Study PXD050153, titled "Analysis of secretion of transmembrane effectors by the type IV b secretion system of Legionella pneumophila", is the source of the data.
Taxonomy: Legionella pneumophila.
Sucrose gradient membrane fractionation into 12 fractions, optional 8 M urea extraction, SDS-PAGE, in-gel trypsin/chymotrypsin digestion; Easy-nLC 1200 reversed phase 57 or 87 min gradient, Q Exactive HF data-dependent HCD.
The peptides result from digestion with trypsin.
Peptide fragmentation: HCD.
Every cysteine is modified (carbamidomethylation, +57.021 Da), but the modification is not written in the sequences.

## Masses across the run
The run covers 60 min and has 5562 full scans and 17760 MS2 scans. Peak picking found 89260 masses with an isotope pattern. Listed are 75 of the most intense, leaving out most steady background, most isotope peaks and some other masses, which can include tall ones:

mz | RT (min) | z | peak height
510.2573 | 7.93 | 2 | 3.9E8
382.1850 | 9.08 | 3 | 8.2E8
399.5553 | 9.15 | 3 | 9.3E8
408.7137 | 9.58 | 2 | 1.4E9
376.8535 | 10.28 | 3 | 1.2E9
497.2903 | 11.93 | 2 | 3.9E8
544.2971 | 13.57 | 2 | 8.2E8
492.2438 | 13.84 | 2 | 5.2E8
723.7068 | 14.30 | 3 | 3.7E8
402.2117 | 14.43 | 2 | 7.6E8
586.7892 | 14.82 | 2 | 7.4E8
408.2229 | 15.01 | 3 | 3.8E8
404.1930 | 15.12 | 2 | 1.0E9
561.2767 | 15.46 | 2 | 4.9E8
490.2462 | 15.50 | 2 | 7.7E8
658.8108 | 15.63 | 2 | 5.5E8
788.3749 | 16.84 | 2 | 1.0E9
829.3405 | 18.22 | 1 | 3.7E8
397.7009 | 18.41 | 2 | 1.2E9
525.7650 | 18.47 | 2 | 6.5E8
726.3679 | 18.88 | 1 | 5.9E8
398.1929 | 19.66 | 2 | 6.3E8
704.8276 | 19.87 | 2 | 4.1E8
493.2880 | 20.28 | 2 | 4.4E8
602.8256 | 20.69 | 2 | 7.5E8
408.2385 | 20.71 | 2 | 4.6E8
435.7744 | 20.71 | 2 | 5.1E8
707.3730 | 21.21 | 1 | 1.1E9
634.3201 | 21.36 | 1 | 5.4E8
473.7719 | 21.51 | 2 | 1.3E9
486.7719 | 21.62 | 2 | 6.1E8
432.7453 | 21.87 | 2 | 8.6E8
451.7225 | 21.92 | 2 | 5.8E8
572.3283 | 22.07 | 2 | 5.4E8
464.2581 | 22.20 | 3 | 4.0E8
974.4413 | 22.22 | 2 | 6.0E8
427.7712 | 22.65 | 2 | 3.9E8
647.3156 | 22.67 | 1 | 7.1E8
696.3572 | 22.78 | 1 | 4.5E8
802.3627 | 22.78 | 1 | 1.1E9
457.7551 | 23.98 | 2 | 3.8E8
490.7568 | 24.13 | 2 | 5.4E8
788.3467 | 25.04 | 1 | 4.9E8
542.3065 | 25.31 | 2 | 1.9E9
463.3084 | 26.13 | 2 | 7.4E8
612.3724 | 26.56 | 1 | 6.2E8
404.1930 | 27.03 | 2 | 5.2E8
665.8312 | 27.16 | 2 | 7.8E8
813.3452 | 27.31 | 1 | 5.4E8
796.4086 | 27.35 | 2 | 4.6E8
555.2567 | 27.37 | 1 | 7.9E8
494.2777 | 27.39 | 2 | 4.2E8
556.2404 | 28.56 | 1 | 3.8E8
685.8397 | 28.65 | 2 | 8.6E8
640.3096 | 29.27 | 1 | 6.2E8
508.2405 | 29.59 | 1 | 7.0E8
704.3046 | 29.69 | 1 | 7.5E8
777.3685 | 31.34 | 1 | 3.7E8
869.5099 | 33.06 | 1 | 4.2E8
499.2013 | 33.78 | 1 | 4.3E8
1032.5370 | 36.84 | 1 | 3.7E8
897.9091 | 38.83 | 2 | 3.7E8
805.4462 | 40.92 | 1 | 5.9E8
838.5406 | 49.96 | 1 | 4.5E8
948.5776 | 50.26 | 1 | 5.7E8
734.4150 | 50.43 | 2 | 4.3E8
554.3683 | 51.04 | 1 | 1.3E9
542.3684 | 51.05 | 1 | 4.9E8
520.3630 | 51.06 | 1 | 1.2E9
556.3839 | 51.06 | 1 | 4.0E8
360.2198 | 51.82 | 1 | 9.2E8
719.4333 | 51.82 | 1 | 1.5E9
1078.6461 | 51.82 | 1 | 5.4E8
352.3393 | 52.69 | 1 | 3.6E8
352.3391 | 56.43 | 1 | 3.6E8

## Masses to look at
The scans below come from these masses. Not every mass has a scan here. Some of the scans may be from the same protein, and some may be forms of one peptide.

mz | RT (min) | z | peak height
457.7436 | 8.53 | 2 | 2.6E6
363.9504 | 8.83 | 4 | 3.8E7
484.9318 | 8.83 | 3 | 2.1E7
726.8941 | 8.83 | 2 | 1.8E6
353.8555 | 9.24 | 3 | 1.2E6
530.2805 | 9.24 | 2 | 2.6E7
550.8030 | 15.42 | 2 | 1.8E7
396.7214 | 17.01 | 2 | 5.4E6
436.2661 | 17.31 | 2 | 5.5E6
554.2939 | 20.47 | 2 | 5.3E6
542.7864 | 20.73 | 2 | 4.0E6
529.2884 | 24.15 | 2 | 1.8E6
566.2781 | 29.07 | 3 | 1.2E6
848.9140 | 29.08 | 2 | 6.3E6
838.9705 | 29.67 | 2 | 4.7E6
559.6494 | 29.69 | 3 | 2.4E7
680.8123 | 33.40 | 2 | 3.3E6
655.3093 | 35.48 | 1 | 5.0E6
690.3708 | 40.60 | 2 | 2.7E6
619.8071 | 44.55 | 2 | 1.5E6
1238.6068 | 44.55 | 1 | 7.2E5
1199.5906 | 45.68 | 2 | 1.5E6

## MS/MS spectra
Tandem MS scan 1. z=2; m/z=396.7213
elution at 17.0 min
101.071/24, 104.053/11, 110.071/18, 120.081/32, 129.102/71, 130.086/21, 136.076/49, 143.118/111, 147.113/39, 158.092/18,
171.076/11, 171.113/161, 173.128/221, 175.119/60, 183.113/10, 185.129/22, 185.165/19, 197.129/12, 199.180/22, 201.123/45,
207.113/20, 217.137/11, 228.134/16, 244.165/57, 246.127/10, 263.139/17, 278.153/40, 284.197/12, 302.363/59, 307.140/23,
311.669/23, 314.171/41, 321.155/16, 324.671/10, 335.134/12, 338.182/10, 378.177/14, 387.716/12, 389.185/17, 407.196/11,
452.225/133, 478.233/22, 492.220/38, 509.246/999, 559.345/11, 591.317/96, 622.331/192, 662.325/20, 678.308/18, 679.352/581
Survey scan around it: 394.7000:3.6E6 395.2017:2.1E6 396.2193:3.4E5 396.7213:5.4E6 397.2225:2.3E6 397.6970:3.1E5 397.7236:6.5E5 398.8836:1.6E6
Best match: LGIGGGYR (prob. 99%)
Labelled peaks: 136.076: Y immonium, 143.118: a2, 158.092: y1-NH3, 171.113: b2, 175.119: y1, 228.134: int GIG, 284.197: b3, 311.669: y6 2+, 321.155: y2-NH3, 335.134: int GGGY, 338.182: y2, 378.177: y3-NH3, 387.716: prec-H2O 2+, 452.225: y4, 492.220: y5-NH3, 509.246: y5, 622.331: y6, 662.325: y7-NH3, 679.352: y7

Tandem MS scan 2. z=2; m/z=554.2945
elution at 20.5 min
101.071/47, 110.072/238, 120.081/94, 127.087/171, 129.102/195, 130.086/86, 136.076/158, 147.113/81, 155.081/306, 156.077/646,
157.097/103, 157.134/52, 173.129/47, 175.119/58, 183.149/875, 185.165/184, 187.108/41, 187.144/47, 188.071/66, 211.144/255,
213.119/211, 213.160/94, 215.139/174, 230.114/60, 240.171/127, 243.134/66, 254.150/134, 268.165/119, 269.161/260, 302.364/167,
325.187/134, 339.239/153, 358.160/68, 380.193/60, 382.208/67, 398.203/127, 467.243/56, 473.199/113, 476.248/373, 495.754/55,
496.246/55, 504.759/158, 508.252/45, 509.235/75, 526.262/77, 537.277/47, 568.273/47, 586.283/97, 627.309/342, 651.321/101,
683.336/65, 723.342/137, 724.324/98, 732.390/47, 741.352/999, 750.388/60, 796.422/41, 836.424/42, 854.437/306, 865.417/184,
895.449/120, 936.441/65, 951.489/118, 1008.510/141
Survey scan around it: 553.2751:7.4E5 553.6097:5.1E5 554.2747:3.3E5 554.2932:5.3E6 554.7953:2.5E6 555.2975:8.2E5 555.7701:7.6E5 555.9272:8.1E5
Best match: VGPINTQELH (prob. 99%)
Labelled peaks: 101.071: Q immonium, 110.072: H immonium, 127.087: int GP-CO, 129.102: a2, 155.081: int GP, 156.077: y1, 157.097: b2, 183.149: int PI-CO, 211.144: int PI, 215.139: int EL-CO, 230.114: int TQ, 243.134: int EL, 254.150: b3, 268.165: int GPI, 269.161: y2, 325.187: int PIN, 380.193: y3-H2O, 382.208: int GPIN, 398.203: y3, 467.243: y8-H2O 2+, 473.199: int NTQE, 476.248: y8 2+, 495.754: y9-H2O 2+, 496.246: y9-NH3 2+, 504.759: y9 2+, 508.252: y4-H2O, 509.235: y4-NH3, 526.262: y4, 627.309: y5, 683.336: int PINTQE, 723.342: y6-H2O, 724.324: y6-NH3, 741.352: y6, 836.424: y7-H2O, 854.437: y7, 951.489: y8, 1008.510: y9

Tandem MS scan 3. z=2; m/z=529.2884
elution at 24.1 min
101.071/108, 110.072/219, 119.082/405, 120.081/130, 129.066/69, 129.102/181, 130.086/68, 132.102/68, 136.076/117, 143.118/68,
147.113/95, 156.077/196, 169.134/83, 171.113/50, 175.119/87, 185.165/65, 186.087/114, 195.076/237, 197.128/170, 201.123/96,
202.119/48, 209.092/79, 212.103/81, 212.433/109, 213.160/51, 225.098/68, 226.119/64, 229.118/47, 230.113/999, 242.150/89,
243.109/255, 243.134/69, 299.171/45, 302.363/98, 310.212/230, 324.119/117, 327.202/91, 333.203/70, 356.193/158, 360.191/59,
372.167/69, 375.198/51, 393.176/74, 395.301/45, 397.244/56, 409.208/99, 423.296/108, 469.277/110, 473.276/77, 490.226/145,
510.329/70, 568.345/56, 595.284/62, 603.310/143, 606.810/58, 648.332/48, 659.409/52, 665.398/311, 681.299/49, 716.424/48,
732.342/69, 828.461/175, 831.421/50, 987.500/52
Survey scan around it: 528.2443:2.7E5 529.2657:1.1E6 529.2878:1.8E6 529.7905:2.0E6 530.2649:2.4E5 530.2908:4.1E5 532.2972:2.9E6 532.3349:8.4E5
Best match: TQYPVIISH (prob. 99%)
Labelled peaks: 101.071: Q immonium, 110.072: H immonium, 136.076: Y immonium, 156.077: y1, 169.134: int PV-CO, 185.165: int VI-CO, 197.128: int PV, 201.123: int IS, 202.119: a2, 212.103: b2-H2O, 213.160: int VI, 225.098: y2-H2O, 230.113: b2, 243.109: y2, 310.212: int PVI, 333.203: y6 2+, 356.193: y3, 360.191: int YPV, 393.176: b3, 423.296: int PVII, 469.277: y4, 473.276: int YPVI, 490.226: b4, 510.329: int PVIIS, 568.345: y5, 665.398: y6, 828.461: y7

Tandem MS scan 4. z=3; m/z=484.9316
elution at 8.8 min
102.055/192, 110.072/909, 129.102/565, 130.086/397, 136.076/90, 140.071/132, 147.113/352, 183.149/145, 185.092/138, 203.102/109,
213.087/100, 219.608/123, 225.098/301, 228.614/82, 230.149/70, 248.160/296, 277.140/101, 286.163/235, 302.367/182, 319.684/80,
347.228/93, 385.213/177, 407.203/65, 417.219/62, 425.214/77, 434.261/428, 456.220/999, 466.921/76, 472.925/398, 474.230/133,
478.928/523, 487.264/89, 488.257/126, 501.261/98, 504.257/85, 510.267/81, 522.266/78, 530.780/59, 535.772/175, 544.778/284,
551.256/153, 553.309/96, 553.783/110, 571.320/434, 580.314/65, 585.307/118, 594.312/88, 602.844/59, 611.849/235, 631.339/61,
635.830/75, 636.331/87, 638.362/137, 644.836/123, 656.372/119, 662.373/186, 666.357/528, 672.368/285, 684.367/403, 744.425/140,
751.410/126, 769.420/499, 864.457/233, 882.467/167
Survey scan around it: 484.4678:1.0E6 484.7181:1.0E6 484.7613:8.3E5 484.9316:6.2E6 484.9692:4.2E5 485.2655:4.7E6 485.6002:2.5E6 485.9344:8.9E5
Best match: ETSRPLPTHSVTK (prob. 99%)
Labelled peaks: 102.055: a1, 110.072: H immonium, 129.102: y1-H2O, 130.086: y1-NH3, 147.113: y1, 203.102: a2, 213.087: b2-H2O, 225.098: int HS, 228.614: b4-H2O 2+, 230.149: y2-H2O, 248.160: y2, 277.140: b5-H2O 2+, 286.163: y5 2+, 347.228: y3, 385.213: y7 2+, 425.214: int THSV, 434.261: y4, 456.220: b4-H2O, 474.230: b4, 478.928: prec-H2O 3+, 501.261: b9-H2O 2+, 510.267: b9 2+, 522.266: int PTHSV, 544.778: b10-H2O 2+, 553.309: y5-H2O, 553.783: b10 2+, 571.320: y5, 594.312: b11-H2O 2+, 602.844: y11-H2O 2+, 611.849: y11 2+, 644.836: b12-H2O 2+, 656.372: a6, 662.373: y12 2+, 666.357: b6-H2O, 672.368: y6, 684.367: b6, 751.410: y7-H2O, 769.420: y7, 864.457: b8-H2O, 882.467: b8

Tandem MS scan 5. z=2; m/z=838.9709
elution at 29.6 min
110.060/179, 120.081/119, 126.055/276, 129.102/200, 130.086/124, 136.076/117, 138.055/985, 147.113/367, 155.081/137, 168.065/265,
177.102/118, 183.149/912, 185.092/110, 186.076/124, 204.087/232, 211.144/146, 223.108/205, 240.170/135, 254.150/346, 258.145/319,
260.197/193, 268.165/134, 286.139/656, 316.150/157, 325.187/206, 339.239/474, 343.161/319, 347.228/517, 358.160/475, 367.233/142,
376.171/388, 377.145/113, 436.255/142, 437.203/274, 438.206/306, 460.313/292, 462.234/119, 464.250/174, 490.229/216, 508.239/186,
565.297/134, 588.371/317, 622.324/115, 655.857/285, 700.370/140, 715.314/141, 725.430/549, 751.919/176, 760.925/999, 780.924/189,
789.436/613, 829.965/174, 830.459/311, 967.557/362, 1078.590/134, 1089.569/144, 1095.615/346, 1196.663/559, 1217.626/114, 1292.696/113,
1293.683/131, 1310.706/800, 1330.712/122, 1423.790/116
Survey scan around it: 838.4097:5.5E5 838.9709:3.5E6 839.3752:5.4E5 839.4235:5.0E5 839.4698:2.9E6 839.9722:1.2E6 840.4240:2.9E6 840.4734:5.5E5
Compared with scan 2, the neutral mass is about 569.35 Da heavier. The peaks in common include scan 2's b3. Moved by the same mass: that scan's y1 to 725.430 (y6 here), y3 to 967.557 (y8 here), y4 to 1095.615 (y9 here), y5 to 1196.663 (y10 here), y6 to 1310.706 (y11 here).
Best match: VGPINTQELHQLSIK (prob. 99%)
Labelled peaks: 129.102: a2, 130.086: y1-NH3, 147.113: y1, 155.081: int GP, 183.149: int PI-CO, 211.144: int PI, 254.150: b3, 260.197: y2, 268.165: int GPI, 325.187: int PIN, 339.239: a4, 347.228: y3, 367.233: b4, 460.313: y4, 464.250: b5-NH3, 565.297: b6-NH3, 588.371: y5, 655.857: y11 2+, 700.370: b13-H2O 2+, 725.430: y6, 751.919: y13-H2O 2+, 760.925: y13 2+, 780.924: y14-NH3 2+, 789.436: y14 2+, 829.965: prec-H2O 2+, 830.459: prec-NH3 2+, 967.557: y8, 1078.590: y9-NH3, 1089.569: b10, 1095.615: y9, 1196.663: y10, 1217.626: b11, 1292.696: y11-H2O, 1293.683: y11-NH3, 1310.706: y11, 1330.712: b12, 1423.790: y12

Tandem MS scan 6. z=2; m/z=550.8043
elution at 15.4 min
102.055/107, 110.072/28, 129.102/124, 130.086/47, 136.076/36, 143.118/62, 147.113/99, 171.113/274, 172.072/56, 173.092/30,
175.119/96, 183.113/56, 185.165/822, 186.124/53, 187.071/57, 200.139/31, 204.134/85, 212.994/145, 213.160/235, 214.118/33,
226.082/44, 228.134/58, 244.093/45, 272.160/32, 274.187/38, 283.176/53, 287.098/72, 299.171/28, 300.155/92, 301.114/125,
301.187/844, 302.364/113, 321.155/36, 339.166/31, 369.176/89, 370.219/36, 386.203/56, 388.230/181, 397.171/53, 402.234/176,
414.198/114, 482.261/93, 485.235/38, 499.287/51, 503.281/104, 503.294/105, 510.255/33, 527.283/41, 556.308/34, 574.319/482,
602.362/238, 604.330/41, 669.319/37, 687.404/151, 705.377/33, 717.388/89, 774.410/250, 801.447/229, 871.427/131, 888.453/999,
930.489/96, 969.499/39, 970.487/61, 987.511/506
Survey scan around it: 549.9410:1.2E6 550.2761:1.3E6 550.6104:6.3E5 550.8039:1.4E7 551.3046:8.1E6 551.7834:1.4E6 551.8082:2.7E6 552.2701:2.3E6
Best match: IGENLATTPGK (prob. 90%)
Labelled peaks: 102.055: E immonium, 129.102: y1-H2O, 130.086: y1-NH3, 143.118: a2, 147.113: y1, 171.113: b2, 173.092: int AT, 186.124: y2-H2O, 187.071: int GE, 200.139: int NL-CO, 204.134: y2, 226.082: int EN-H2O, 228.134: int NL, 244.093: int EN, 272.160: a3, 283.176: y3-H2O, 299.171: int NLA, 300.155: b3, 301.114: int GEN, 301.187: y3, 386.203: a4, 397.171: b4-NH3, 402.234: y4, 414.198: b4, 499.287: a5, 503.281: y5, 510.255: b5-NH3, 527.283: b5, 556.308: y6-H2O, 574.319: y6, 687.404: y7, 801.447: y8, 930.489: y9, 969.499: y10-H2O, 970.487: y10-NH3, 987.511: y10

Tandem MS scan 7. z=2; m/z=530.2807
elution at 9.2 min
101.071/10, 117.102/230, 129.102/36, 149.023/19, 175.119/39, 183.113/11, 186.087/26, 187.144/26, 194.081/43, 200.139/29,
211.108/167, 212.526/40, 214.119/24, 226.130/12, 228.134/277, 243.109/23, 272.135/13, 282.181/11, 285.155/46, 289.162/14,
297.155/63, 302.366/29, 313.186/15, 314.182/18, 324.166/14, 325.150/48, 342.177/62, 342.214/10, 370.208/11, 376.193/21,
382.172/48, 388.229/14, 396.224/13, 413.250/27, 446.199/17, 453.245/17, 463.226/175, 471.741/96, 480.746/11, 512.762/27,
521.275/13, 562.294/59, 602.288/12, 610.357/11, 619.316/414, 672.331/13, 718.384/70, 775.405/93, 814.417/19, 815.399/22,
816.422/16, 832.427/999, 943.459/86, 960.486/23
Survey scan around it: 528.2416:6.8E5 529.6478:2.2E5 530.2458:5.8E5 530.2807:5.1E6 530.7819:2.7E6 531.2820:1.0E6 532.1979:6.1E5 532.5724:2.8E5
Best match: VQGGVGVSSNR (prob. 99%)
Labelled peaks: 101.071: Q immonium, 175.119: y1, 186.087: int QG, 200.139: a2, 211.108: b2-NH3, 214.119: int GGV, 228.134: b2, 243.109: int QGG, 272.135: y2-NH3, 285.155: b3, 289.162: y2, 313.186: int GVGV, 314.182: a4, 324.166: b4-H2O, 325.150: b4-NH3, 342.177: b4, 376.193: y3, 446.199: y4-NH3, 463.226: y4, 471.741: y10-H2O 2+, 480.746: y10 2+, 521.275: prec-H2O 2+, 562.294: y5, 602.288: y6-NH3, 619.316: y6, 718.384: y7, 775.405: y8, 814.417: y9-H2O, 815.399: y9-NH3, 832.427: y9, 943.459: y10-NH3, 960.486: y10

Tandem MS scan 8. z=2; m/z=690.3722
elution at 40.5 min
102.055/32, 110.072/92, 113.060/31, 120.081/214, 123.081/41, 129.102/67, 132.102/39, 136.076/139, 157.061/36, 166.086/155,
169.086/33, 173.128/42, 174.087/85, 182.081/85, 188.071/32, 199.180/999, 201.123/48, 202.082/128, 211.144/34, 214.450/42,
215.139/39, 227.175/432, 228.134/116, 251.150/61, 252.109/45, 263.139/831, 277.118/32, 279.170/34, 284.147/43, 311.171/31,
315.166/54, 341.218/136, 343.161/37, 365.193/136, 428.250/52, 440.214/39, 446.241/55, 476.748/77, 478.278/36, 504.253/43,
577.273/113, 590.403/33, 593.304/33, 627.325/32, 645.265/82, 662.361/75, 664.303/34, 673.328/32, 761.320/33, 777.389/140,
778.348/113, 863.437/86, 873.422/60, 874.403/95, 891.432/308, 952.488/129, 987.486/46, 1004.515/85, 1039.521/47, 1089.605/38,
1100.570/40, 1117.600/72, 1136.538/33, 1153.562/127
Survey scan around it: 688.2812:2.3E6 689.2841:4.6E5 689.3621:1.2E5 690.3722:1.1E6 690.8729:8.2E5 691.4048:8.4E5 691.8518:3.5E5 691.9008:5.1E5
Best match: LINSPDINHLPF (prob. 99%)
Labelled peaks: 110.072: H immonium, 120.081: F immonium, 166.086: y1, 174.087: int NS-CO, 199.180: a2, 202.082: int NS, 211.144: int LP, 227.175: b2, 228.134: int IN, 251.150: int HL, 252.109: int NH, 263.139: y2, 315.166: int INS, 341.218: b3, 343.161: int DIN, 365.193: int INH, 428.250: b4, 440.214: int PDIN, 476.748: y8 2+, 478.278: int INHL, 577.273: int PDINH, 627.325: y5, 952.488: y8, 987.486: b9-NH3, 1004.515: b9, 1039.521: y9, 1089.605: a10, 1100.570: b10-NH3, 1117.600: b10, 1136.538: y10-NH3, 1153.562: y10

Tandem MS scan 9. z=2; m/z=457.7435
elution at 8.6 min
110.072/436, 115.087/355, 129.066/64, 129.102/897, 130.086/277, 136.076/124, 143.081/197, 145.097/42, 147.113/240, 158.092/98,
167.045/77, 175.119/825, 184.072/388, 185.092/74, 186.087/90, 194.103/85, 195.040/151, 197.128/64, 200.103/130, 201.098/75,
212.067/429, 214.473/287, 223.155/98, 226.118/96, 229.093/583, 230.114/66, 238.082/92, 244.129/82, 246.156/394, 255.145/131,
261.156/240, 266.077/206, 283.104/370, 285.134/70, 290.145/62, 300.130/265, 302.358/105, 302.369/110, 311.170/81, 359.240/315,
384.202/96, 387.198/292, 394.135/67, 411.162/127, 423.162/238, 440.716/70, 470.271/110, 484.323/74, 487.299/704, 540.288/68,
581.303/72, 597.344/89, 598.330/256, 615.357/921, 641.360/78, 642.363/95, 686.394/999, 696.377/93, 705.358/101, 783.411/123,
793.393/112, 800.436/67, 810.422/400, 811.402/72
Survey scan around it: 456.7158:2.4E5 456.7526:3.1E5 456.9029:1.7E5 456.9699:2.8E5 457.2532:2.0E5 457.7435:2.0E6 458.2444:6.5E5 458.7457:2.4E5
Best match: NNAQQLAR (prob. 99%)
Labelled peaks: 158.092: y1-NH3, 175.119: y1, 186.087: int NA, 200.103: int AQ, 201.098: a2, 212.067: b2-NH3, 229.093: b2, 246.156: y2, 283.104: b3-NH3, 300.130: b3, 359.240: y3, 411.162: b4-NH3, 470.271: y4-NH3, 487.299: y4, 598.330: y5-NH3, 615.357: y5, 686.394: y6, 783.411: y7-NH3, 800.436: y7

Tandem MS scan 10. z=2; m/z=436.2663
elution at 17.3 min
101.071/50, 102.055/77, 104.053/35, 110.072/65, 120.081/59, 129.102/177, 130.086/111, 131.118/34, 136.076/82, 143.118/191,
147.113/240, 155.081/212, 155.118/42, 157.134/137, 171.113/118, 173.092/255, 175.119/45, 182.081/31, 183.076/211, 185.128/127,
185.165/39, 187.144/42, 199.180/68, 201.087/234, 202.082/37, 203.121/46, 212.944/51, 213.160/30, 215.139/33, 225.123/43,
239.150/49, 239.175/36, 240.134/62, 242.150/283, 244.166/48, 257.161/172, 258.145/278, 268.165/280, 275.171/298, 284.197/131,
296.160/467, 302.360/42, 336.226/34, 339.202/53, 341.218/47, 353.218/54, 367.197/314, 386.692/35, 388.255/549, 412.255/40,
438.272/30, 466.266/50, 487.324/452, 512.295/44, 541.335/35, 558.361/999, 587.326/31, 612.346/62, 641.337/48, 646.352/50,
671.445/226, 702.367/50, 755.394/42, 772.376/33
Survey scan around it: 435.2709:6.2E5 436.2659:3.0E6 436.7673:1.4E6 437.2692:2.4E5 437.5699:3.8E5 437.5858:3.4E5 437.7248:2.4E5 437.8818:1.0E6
Best match: EAIAVIQK (prob. 99%)
Labelled peaks: 101.071: Q immonium, 102.055: a1, 129.102: y1-H2O, 130.086: y1-NH3, 143.118: int AV-CO, 147.113: y1, 157.134: int AI-CO, 171.113: int AV, 173.092: a2, 183.076: b2-H2O, 185.128: int AI, 185.165: int VI-CO, 201.087: b2, 213.160: int VI, 242.150: int IQ, 244.166: y4 2+, 257.161: y2-H2O, 258.145: y2-NH3, 275.171: y2, 284.197: int IAV, 296.160: b3-H2O, 336.226: y6 2+, 341.218: int VIQ, 367.197: b4-H2O, 388.255: y3, 412.255: int AVIQ, 466.266: b5-H2O, 487.324: y4, 541.335: y5-NH3, 558.361: y5, 671.445: y6

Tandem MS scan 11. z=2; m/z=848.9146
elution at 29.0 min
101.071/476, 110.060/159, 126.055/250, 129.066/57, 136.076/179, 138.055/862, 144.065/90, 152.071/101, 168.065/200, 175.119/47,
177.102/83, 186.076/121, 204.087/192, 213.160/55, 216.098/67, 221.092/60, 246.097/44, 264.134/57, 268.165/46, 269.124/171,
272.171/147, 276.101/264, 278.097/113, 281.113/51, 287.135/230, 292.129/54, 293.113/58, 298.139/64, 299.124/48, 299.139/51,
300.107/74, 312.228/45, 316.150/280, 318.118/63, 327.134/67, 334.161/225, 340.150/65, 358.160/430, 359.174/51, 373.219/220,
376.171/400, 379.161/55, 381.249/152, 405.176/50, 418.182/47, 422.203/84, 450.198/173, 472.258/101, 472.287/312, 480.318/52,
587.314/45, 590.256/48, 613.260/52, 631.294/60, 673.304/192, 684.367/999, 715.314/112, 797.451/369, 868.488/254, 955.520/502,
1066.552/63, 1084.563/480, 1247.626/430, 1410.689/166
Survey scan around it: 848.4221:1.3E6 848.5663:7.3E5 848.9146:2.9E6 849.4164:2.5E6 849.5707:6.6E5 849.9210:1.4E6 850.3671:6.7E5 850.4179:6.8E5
Best match: ASQYYESALPDVTPR (prob. 99%)
Labelled peaks: 101.071: Q immonium, 136.076: Y immonium, 175.119: y1, 216.098: int SQ, 264.134: int QY-CO, 269.124: b3-H2O, 272.171: y2, 287.135: b3, 292.129: int QY, 293.113: int YE, 298.139: int DVT-H2O, 299.139: int YY-CO, 316.150: int DVT, 327.134: int YY, 373.219: y3, 379.161: int SQY, 422.203: a4, 450.198: b4, 472.287: y4, 587.314: y5, 613.260: b5, 684.367: y6, 797.451: y7, 868.488: y8, 955.520: y9, 1066.552: y10-H2O, 1084.563: y10, 1247.626: y11, 1410.689: y12

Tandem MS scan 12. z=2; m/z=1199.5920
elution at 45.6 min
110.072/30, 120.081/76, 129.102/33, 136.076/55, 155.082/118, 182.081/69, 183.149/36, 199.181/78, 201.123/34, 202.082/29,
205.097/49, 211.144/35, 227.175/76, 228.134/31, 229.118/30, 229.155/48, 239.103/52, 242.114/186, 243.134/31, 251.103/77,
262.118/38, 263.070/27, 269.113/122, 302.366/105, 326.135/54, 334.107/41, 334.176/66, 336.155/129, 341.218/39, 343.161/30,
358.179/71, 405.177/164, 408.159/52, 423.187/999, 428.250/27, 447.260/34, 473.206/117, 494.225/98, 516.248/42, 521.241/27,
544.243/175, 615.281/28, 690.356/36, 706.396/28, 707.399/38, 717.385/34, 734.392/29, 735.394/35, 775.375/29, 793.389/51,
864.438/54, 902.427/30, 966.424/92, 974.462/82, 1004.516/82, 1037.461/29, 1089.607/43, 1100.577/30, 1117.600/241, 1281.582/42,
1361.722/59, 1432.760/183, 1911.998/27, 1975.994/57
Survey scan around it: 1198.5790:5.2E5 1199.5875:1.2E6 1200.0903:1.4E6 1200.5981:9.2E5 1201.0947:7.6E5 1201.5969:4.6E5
Relative to scan 8, this peptide measures about 1018.44 Da heavier. The peaks in common include scan 8's b2, b3, b4, b9 and b10. Moved by the same mass: scan 8's y2 to 1281.582 (y12 here).
Best match: LINSPDINHLPFAPIM[+15.9949]DAPGSY (prob. 99%)
Labelled peaks: 110.072: H immonium, 120.081: F immonium, 136.076: Y immonium, 155.082: int PG, 182.081: y1, 183.149: int LP-CO, 199.181: a2, 201.123: int DI-CO, 202.082: int NS, 211.144: int LP, 227.175: b2, 228.134: int IN, 229.118: int DI, 242.114: int PGS, 251.103: y2-H2O, 263.070: int M[+15.9949]D, 269.113: y2, 326.135: y3, 334.107: int M[+15.9949]DA, 341.218: b3, 343.161: int DIN, 358.179: int PIM[+15.9949], 405.177: y4-H2O, 423.187: y4, 428.250: b4, 473.206: int PIM[+15.9949]D, 494.225: y5, 544.243: int PIM[+15.9949]DA, 690.356: int PDINHL, 902.427: y9-CH4SO, 966.424: y9, 1004.516: b9, 1037.461: y10, 1089.607: a10, 1100.577: b10-NH3, 1117.600: b10, 1281.582: y12, 1361.722: b12, 1432.760: b13, 1911.998: b18-CH4SO, 1975.994: b18

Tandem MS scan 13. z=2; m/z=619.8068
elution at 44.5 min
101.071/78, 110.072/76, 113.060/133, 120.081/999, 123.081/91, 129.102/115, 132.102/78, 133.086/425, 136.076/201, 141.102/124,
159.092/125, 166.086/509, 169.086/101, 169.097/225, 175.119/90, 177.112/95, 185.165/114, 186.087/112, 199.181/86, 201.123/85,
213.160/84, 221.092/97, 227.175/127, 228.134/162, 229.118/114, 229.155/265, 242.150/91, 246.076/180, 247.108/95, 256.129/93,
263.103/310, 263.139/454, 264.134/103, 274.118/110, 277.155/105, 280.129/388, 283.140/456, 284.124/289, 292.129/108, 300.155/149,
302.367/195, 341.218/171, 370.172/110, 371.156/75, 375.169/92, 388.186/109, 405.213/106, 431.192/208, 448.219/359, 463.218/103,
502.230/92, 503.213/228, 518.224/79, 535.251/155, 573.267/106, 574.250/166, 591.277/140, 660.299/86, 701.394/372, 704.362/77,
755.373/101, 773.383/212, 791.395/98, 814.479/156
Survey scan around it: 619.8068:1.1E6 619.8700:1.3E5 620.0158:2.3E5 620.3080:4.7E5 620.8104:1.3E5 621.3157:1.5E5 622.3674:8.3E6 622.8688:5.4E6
Best match: QYLDALSPANF (prob. 99%)
Labelled peaks: 101.071: a1, 120.081: F immonium, 136.076: Y immonium, 141.102: int PA-CO, 166.086: y1, 169.097: int PA, 186.087: int AN, 201.123: int LS, 229.118: int LD, 256.129: int SPA, 263.103: y2-NH3, 264.134: a2, 274.118: b2-H2O, 277.155: int YL, 280.129: y2, 283.140: int PAN, 292.129: b2, 300.155: int LDA, 370.172: int SPAN, 388.186: b3-NH3, 405.213: b3, 431.192: y4-NH3, 448.219: y4, 463.218: int YLDA, 502.230: b4-H2O, 503.213: b4-NH3, 518.224: y5-NH3, 535.251: y5, 573.267: b5-H2O, 574.250: b5-NH3, 591.277: b5, 704.362: b6, 773.383: b7-H2O, 791.395: b7

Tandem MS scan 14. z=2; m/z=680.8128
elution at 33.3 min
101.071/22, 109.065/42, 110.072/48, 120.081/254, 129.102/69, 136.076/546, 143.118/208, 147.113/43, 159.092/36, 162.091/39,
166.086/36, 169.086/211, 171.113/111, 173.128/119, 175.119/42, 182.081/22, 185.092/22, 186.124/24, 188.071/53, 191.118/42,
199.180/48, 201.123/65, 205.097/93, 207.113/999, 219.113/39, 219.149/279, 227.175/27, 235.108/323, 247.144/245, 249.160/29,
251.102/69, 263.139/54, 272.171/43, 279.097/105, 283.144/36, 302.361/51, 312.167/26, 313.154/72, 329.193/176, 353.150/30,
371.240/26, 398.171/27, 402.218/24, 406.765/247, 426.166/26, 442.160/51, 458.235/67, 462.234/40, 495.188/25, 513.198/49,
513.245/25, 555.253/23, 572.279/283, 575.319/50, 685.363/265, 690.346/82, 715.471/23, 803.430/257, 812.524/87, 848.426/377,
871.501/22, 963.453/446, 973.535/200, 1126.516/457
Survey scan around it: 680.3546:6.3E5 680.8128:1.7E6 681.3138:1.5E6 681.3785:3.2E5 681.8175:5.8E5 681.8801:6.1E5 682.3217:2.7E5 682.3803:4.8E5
Best match: SFYDYLNEGPR (prob. 99%)
Labelled peaks: 120.081: F immonium, 136.076: Y immonium, 175.119: y1, 207.113: a2, 235.108: b2, 251.102: int YD-CO, 272.171: y2, 279.097: int YD, 312.167: y3-NH3, 329.193: y3, 398.171: b3, 426.166: int FYD, 442.160: int YDY, 458.235: y4, 495.188: b4-H2O, 513.198: b4, 555.253: y5-NH3, 572.279: y5, 685.363: y6, 848.426: y7, 963.453: y8, 1126.516: y9

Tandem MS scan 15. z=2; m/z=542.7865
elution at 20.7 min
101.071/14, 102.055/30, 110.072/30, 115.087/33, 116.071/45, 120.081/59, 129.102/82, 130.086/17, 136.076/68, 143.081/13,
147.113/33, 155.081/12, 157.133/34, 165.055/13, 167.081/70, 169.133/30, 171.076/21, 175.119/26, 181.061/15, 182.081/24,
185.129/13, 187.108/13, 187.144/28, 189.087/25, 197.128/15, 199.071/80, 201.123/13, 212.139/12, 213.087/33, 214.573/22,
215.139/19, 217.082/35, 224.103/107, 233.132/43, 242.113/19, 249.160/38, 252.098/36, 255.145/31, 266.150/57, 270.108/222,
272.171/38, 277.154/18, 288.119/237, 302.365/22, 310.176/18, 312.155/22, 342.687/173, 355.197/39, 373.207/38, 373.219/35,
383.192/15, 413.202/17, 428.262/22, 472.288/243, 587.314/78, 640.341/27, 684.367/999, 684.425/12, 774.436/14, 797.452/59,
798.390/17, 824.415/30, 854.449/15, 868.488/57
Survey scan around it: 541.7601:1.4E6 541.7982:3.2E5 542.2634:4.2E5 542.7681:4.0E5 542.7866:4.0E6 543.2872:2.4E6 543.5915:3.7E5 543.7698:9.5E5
Against scan 11, the neutral mass is about 612.26 Da lighter. The peaks in common include scan 11's y1, y2, y3, y4, y5, y6, y7 and y8.
Best match: ESALPDVTPR (prob. 99%)
Labelled peaks: 102.055: a1, 157.133: int AL-CO, 175.119: y1, 185.129: int AL, 189.087: a2, 199.071: b2-H2O, 201.123: int VT, 213.087: int PD, 217.082: b2, 255.145: y2-NH3, 270.108: b3-H2O, 272.171: y2, 288.119: b3, 312.155: int PDV, 342.687: y6 2+, 373.219: y3, 383.192: b4-H2O, 413.202: int PDVT, 472.288: y4, 587.314: y5, 684.367: y6, 797.452: y7, 868.488: y8

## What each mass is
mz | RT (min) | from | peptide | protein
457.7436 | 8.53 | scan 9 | NNAQQLAR | Outer membrane beta-barrel protein (A0AAN5PDM5)
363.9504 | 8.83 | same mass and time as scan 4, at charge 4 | ETSRPLPTHSVTK | Outer membrane beta-barrel protein (A0AAN5PDM5)
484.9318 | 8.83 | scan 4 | ETSRPLPTHSVTK | Outer membrane beta-barrel protein (A0AAN5PDM5)
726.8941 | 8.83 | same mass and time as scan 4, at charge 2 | ETSRPLPTHSVTK | Outer membrane beta-barrel protein (A0AAN5PDM5)
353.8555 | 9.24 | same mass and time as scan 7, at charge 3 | VQGGVGVSSNR | Outer membrane beta-barrel protein (A0AAN5PDM5)
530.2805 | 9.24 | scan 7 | VQGGVGVSSNR | Outer membrane beta-barrel protein (A0AAN5PDM5)
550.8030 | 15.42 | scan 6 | IGENLATTPGK | Poly-beta-hydroxybutyrate polymerase (Q5ZXY1)
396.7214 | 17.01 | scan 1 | LGIGGGYR | Outer membrane beta-barrel protein (A0AAN5PDM5)
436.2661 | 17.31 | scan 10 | EAIAVIQK | Poly-beta-hydroxybutyrate polymerase (Q5ZXY1)
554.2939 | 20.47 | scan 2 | VGPINTQELH | Outer membrane beta-barrel protein (A0AAN5PDM5)
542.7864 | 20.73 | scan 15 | ESALPDVTPR | Outer membrane beta-barrel protein (A0AAN5PDM5)
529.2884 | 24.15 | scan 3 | TQYPVIISH | Outer membrane beta-barrel protein (A0AAN5PDM5)
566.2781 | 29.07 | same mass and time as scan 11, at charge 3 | ASQYYESALPDVTPR | Outer membrane beta-barrel protein (A0AAN5PDM5)
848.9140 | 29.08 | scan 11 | ASQYYESALPDVTPR | Outer membrane beta-barrel protein (A0AAN5PDM5)
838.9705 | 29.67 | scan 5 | VGPINTQELHQLSIK | Outer membrane beta-barrel protein (A0AAN5PDM5)
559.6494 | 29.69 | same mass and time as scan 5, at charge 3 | VGPINTQELHQLSIK | Outer membrane beta-barrel protein (A0AAN5PDM5)
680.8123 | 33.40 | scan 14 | SFYDYLNEGPR | Poly-beta-hydroxybutyrate polymerase (Q5ZXY1)
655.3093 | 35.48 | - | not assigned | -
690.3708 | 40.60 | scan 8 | LINSPDINHLPF | Poly-beta-hydroxybutyrate polymerase (Q5ZXY1)
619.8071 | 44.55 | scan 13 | QYLDALSPANF | Poly-beta-hydroxybutyrate polymerase (Q5ZXY1)
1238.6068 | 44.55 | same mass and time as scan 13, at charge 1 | QYLDALSPANF | Poly-beta-hydroxybutyrate polymerase (Q5ZXY1)
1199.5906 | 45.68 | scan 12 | LINSPDINHLPFAPIM[+15.9949]DAPGSY | Poly-beta-hydroxybutyrate polymerase (Q5ZXY1)

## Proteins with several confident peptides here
- Scans 1, 2, 3, 4, 5, 7, 9, 11 and 15: 9 peptides of Outer membrane beta-barrel protein (JBJ86_02020, A0AAN5PDM5). These scans cover residues 72-79, 85-93, 102-116, 148-160, 213-220 and 287-312 of its 389 residues.
- Scans 6, 8, 10, 12, 13 and 14: 6 peptides of Poly-beta-hydroxybutyrate polymerase (lpg0599, Q5ZXY1). These scans cover residues 150-160, 209-219, 292-310 and 561-582 of its 586 residues.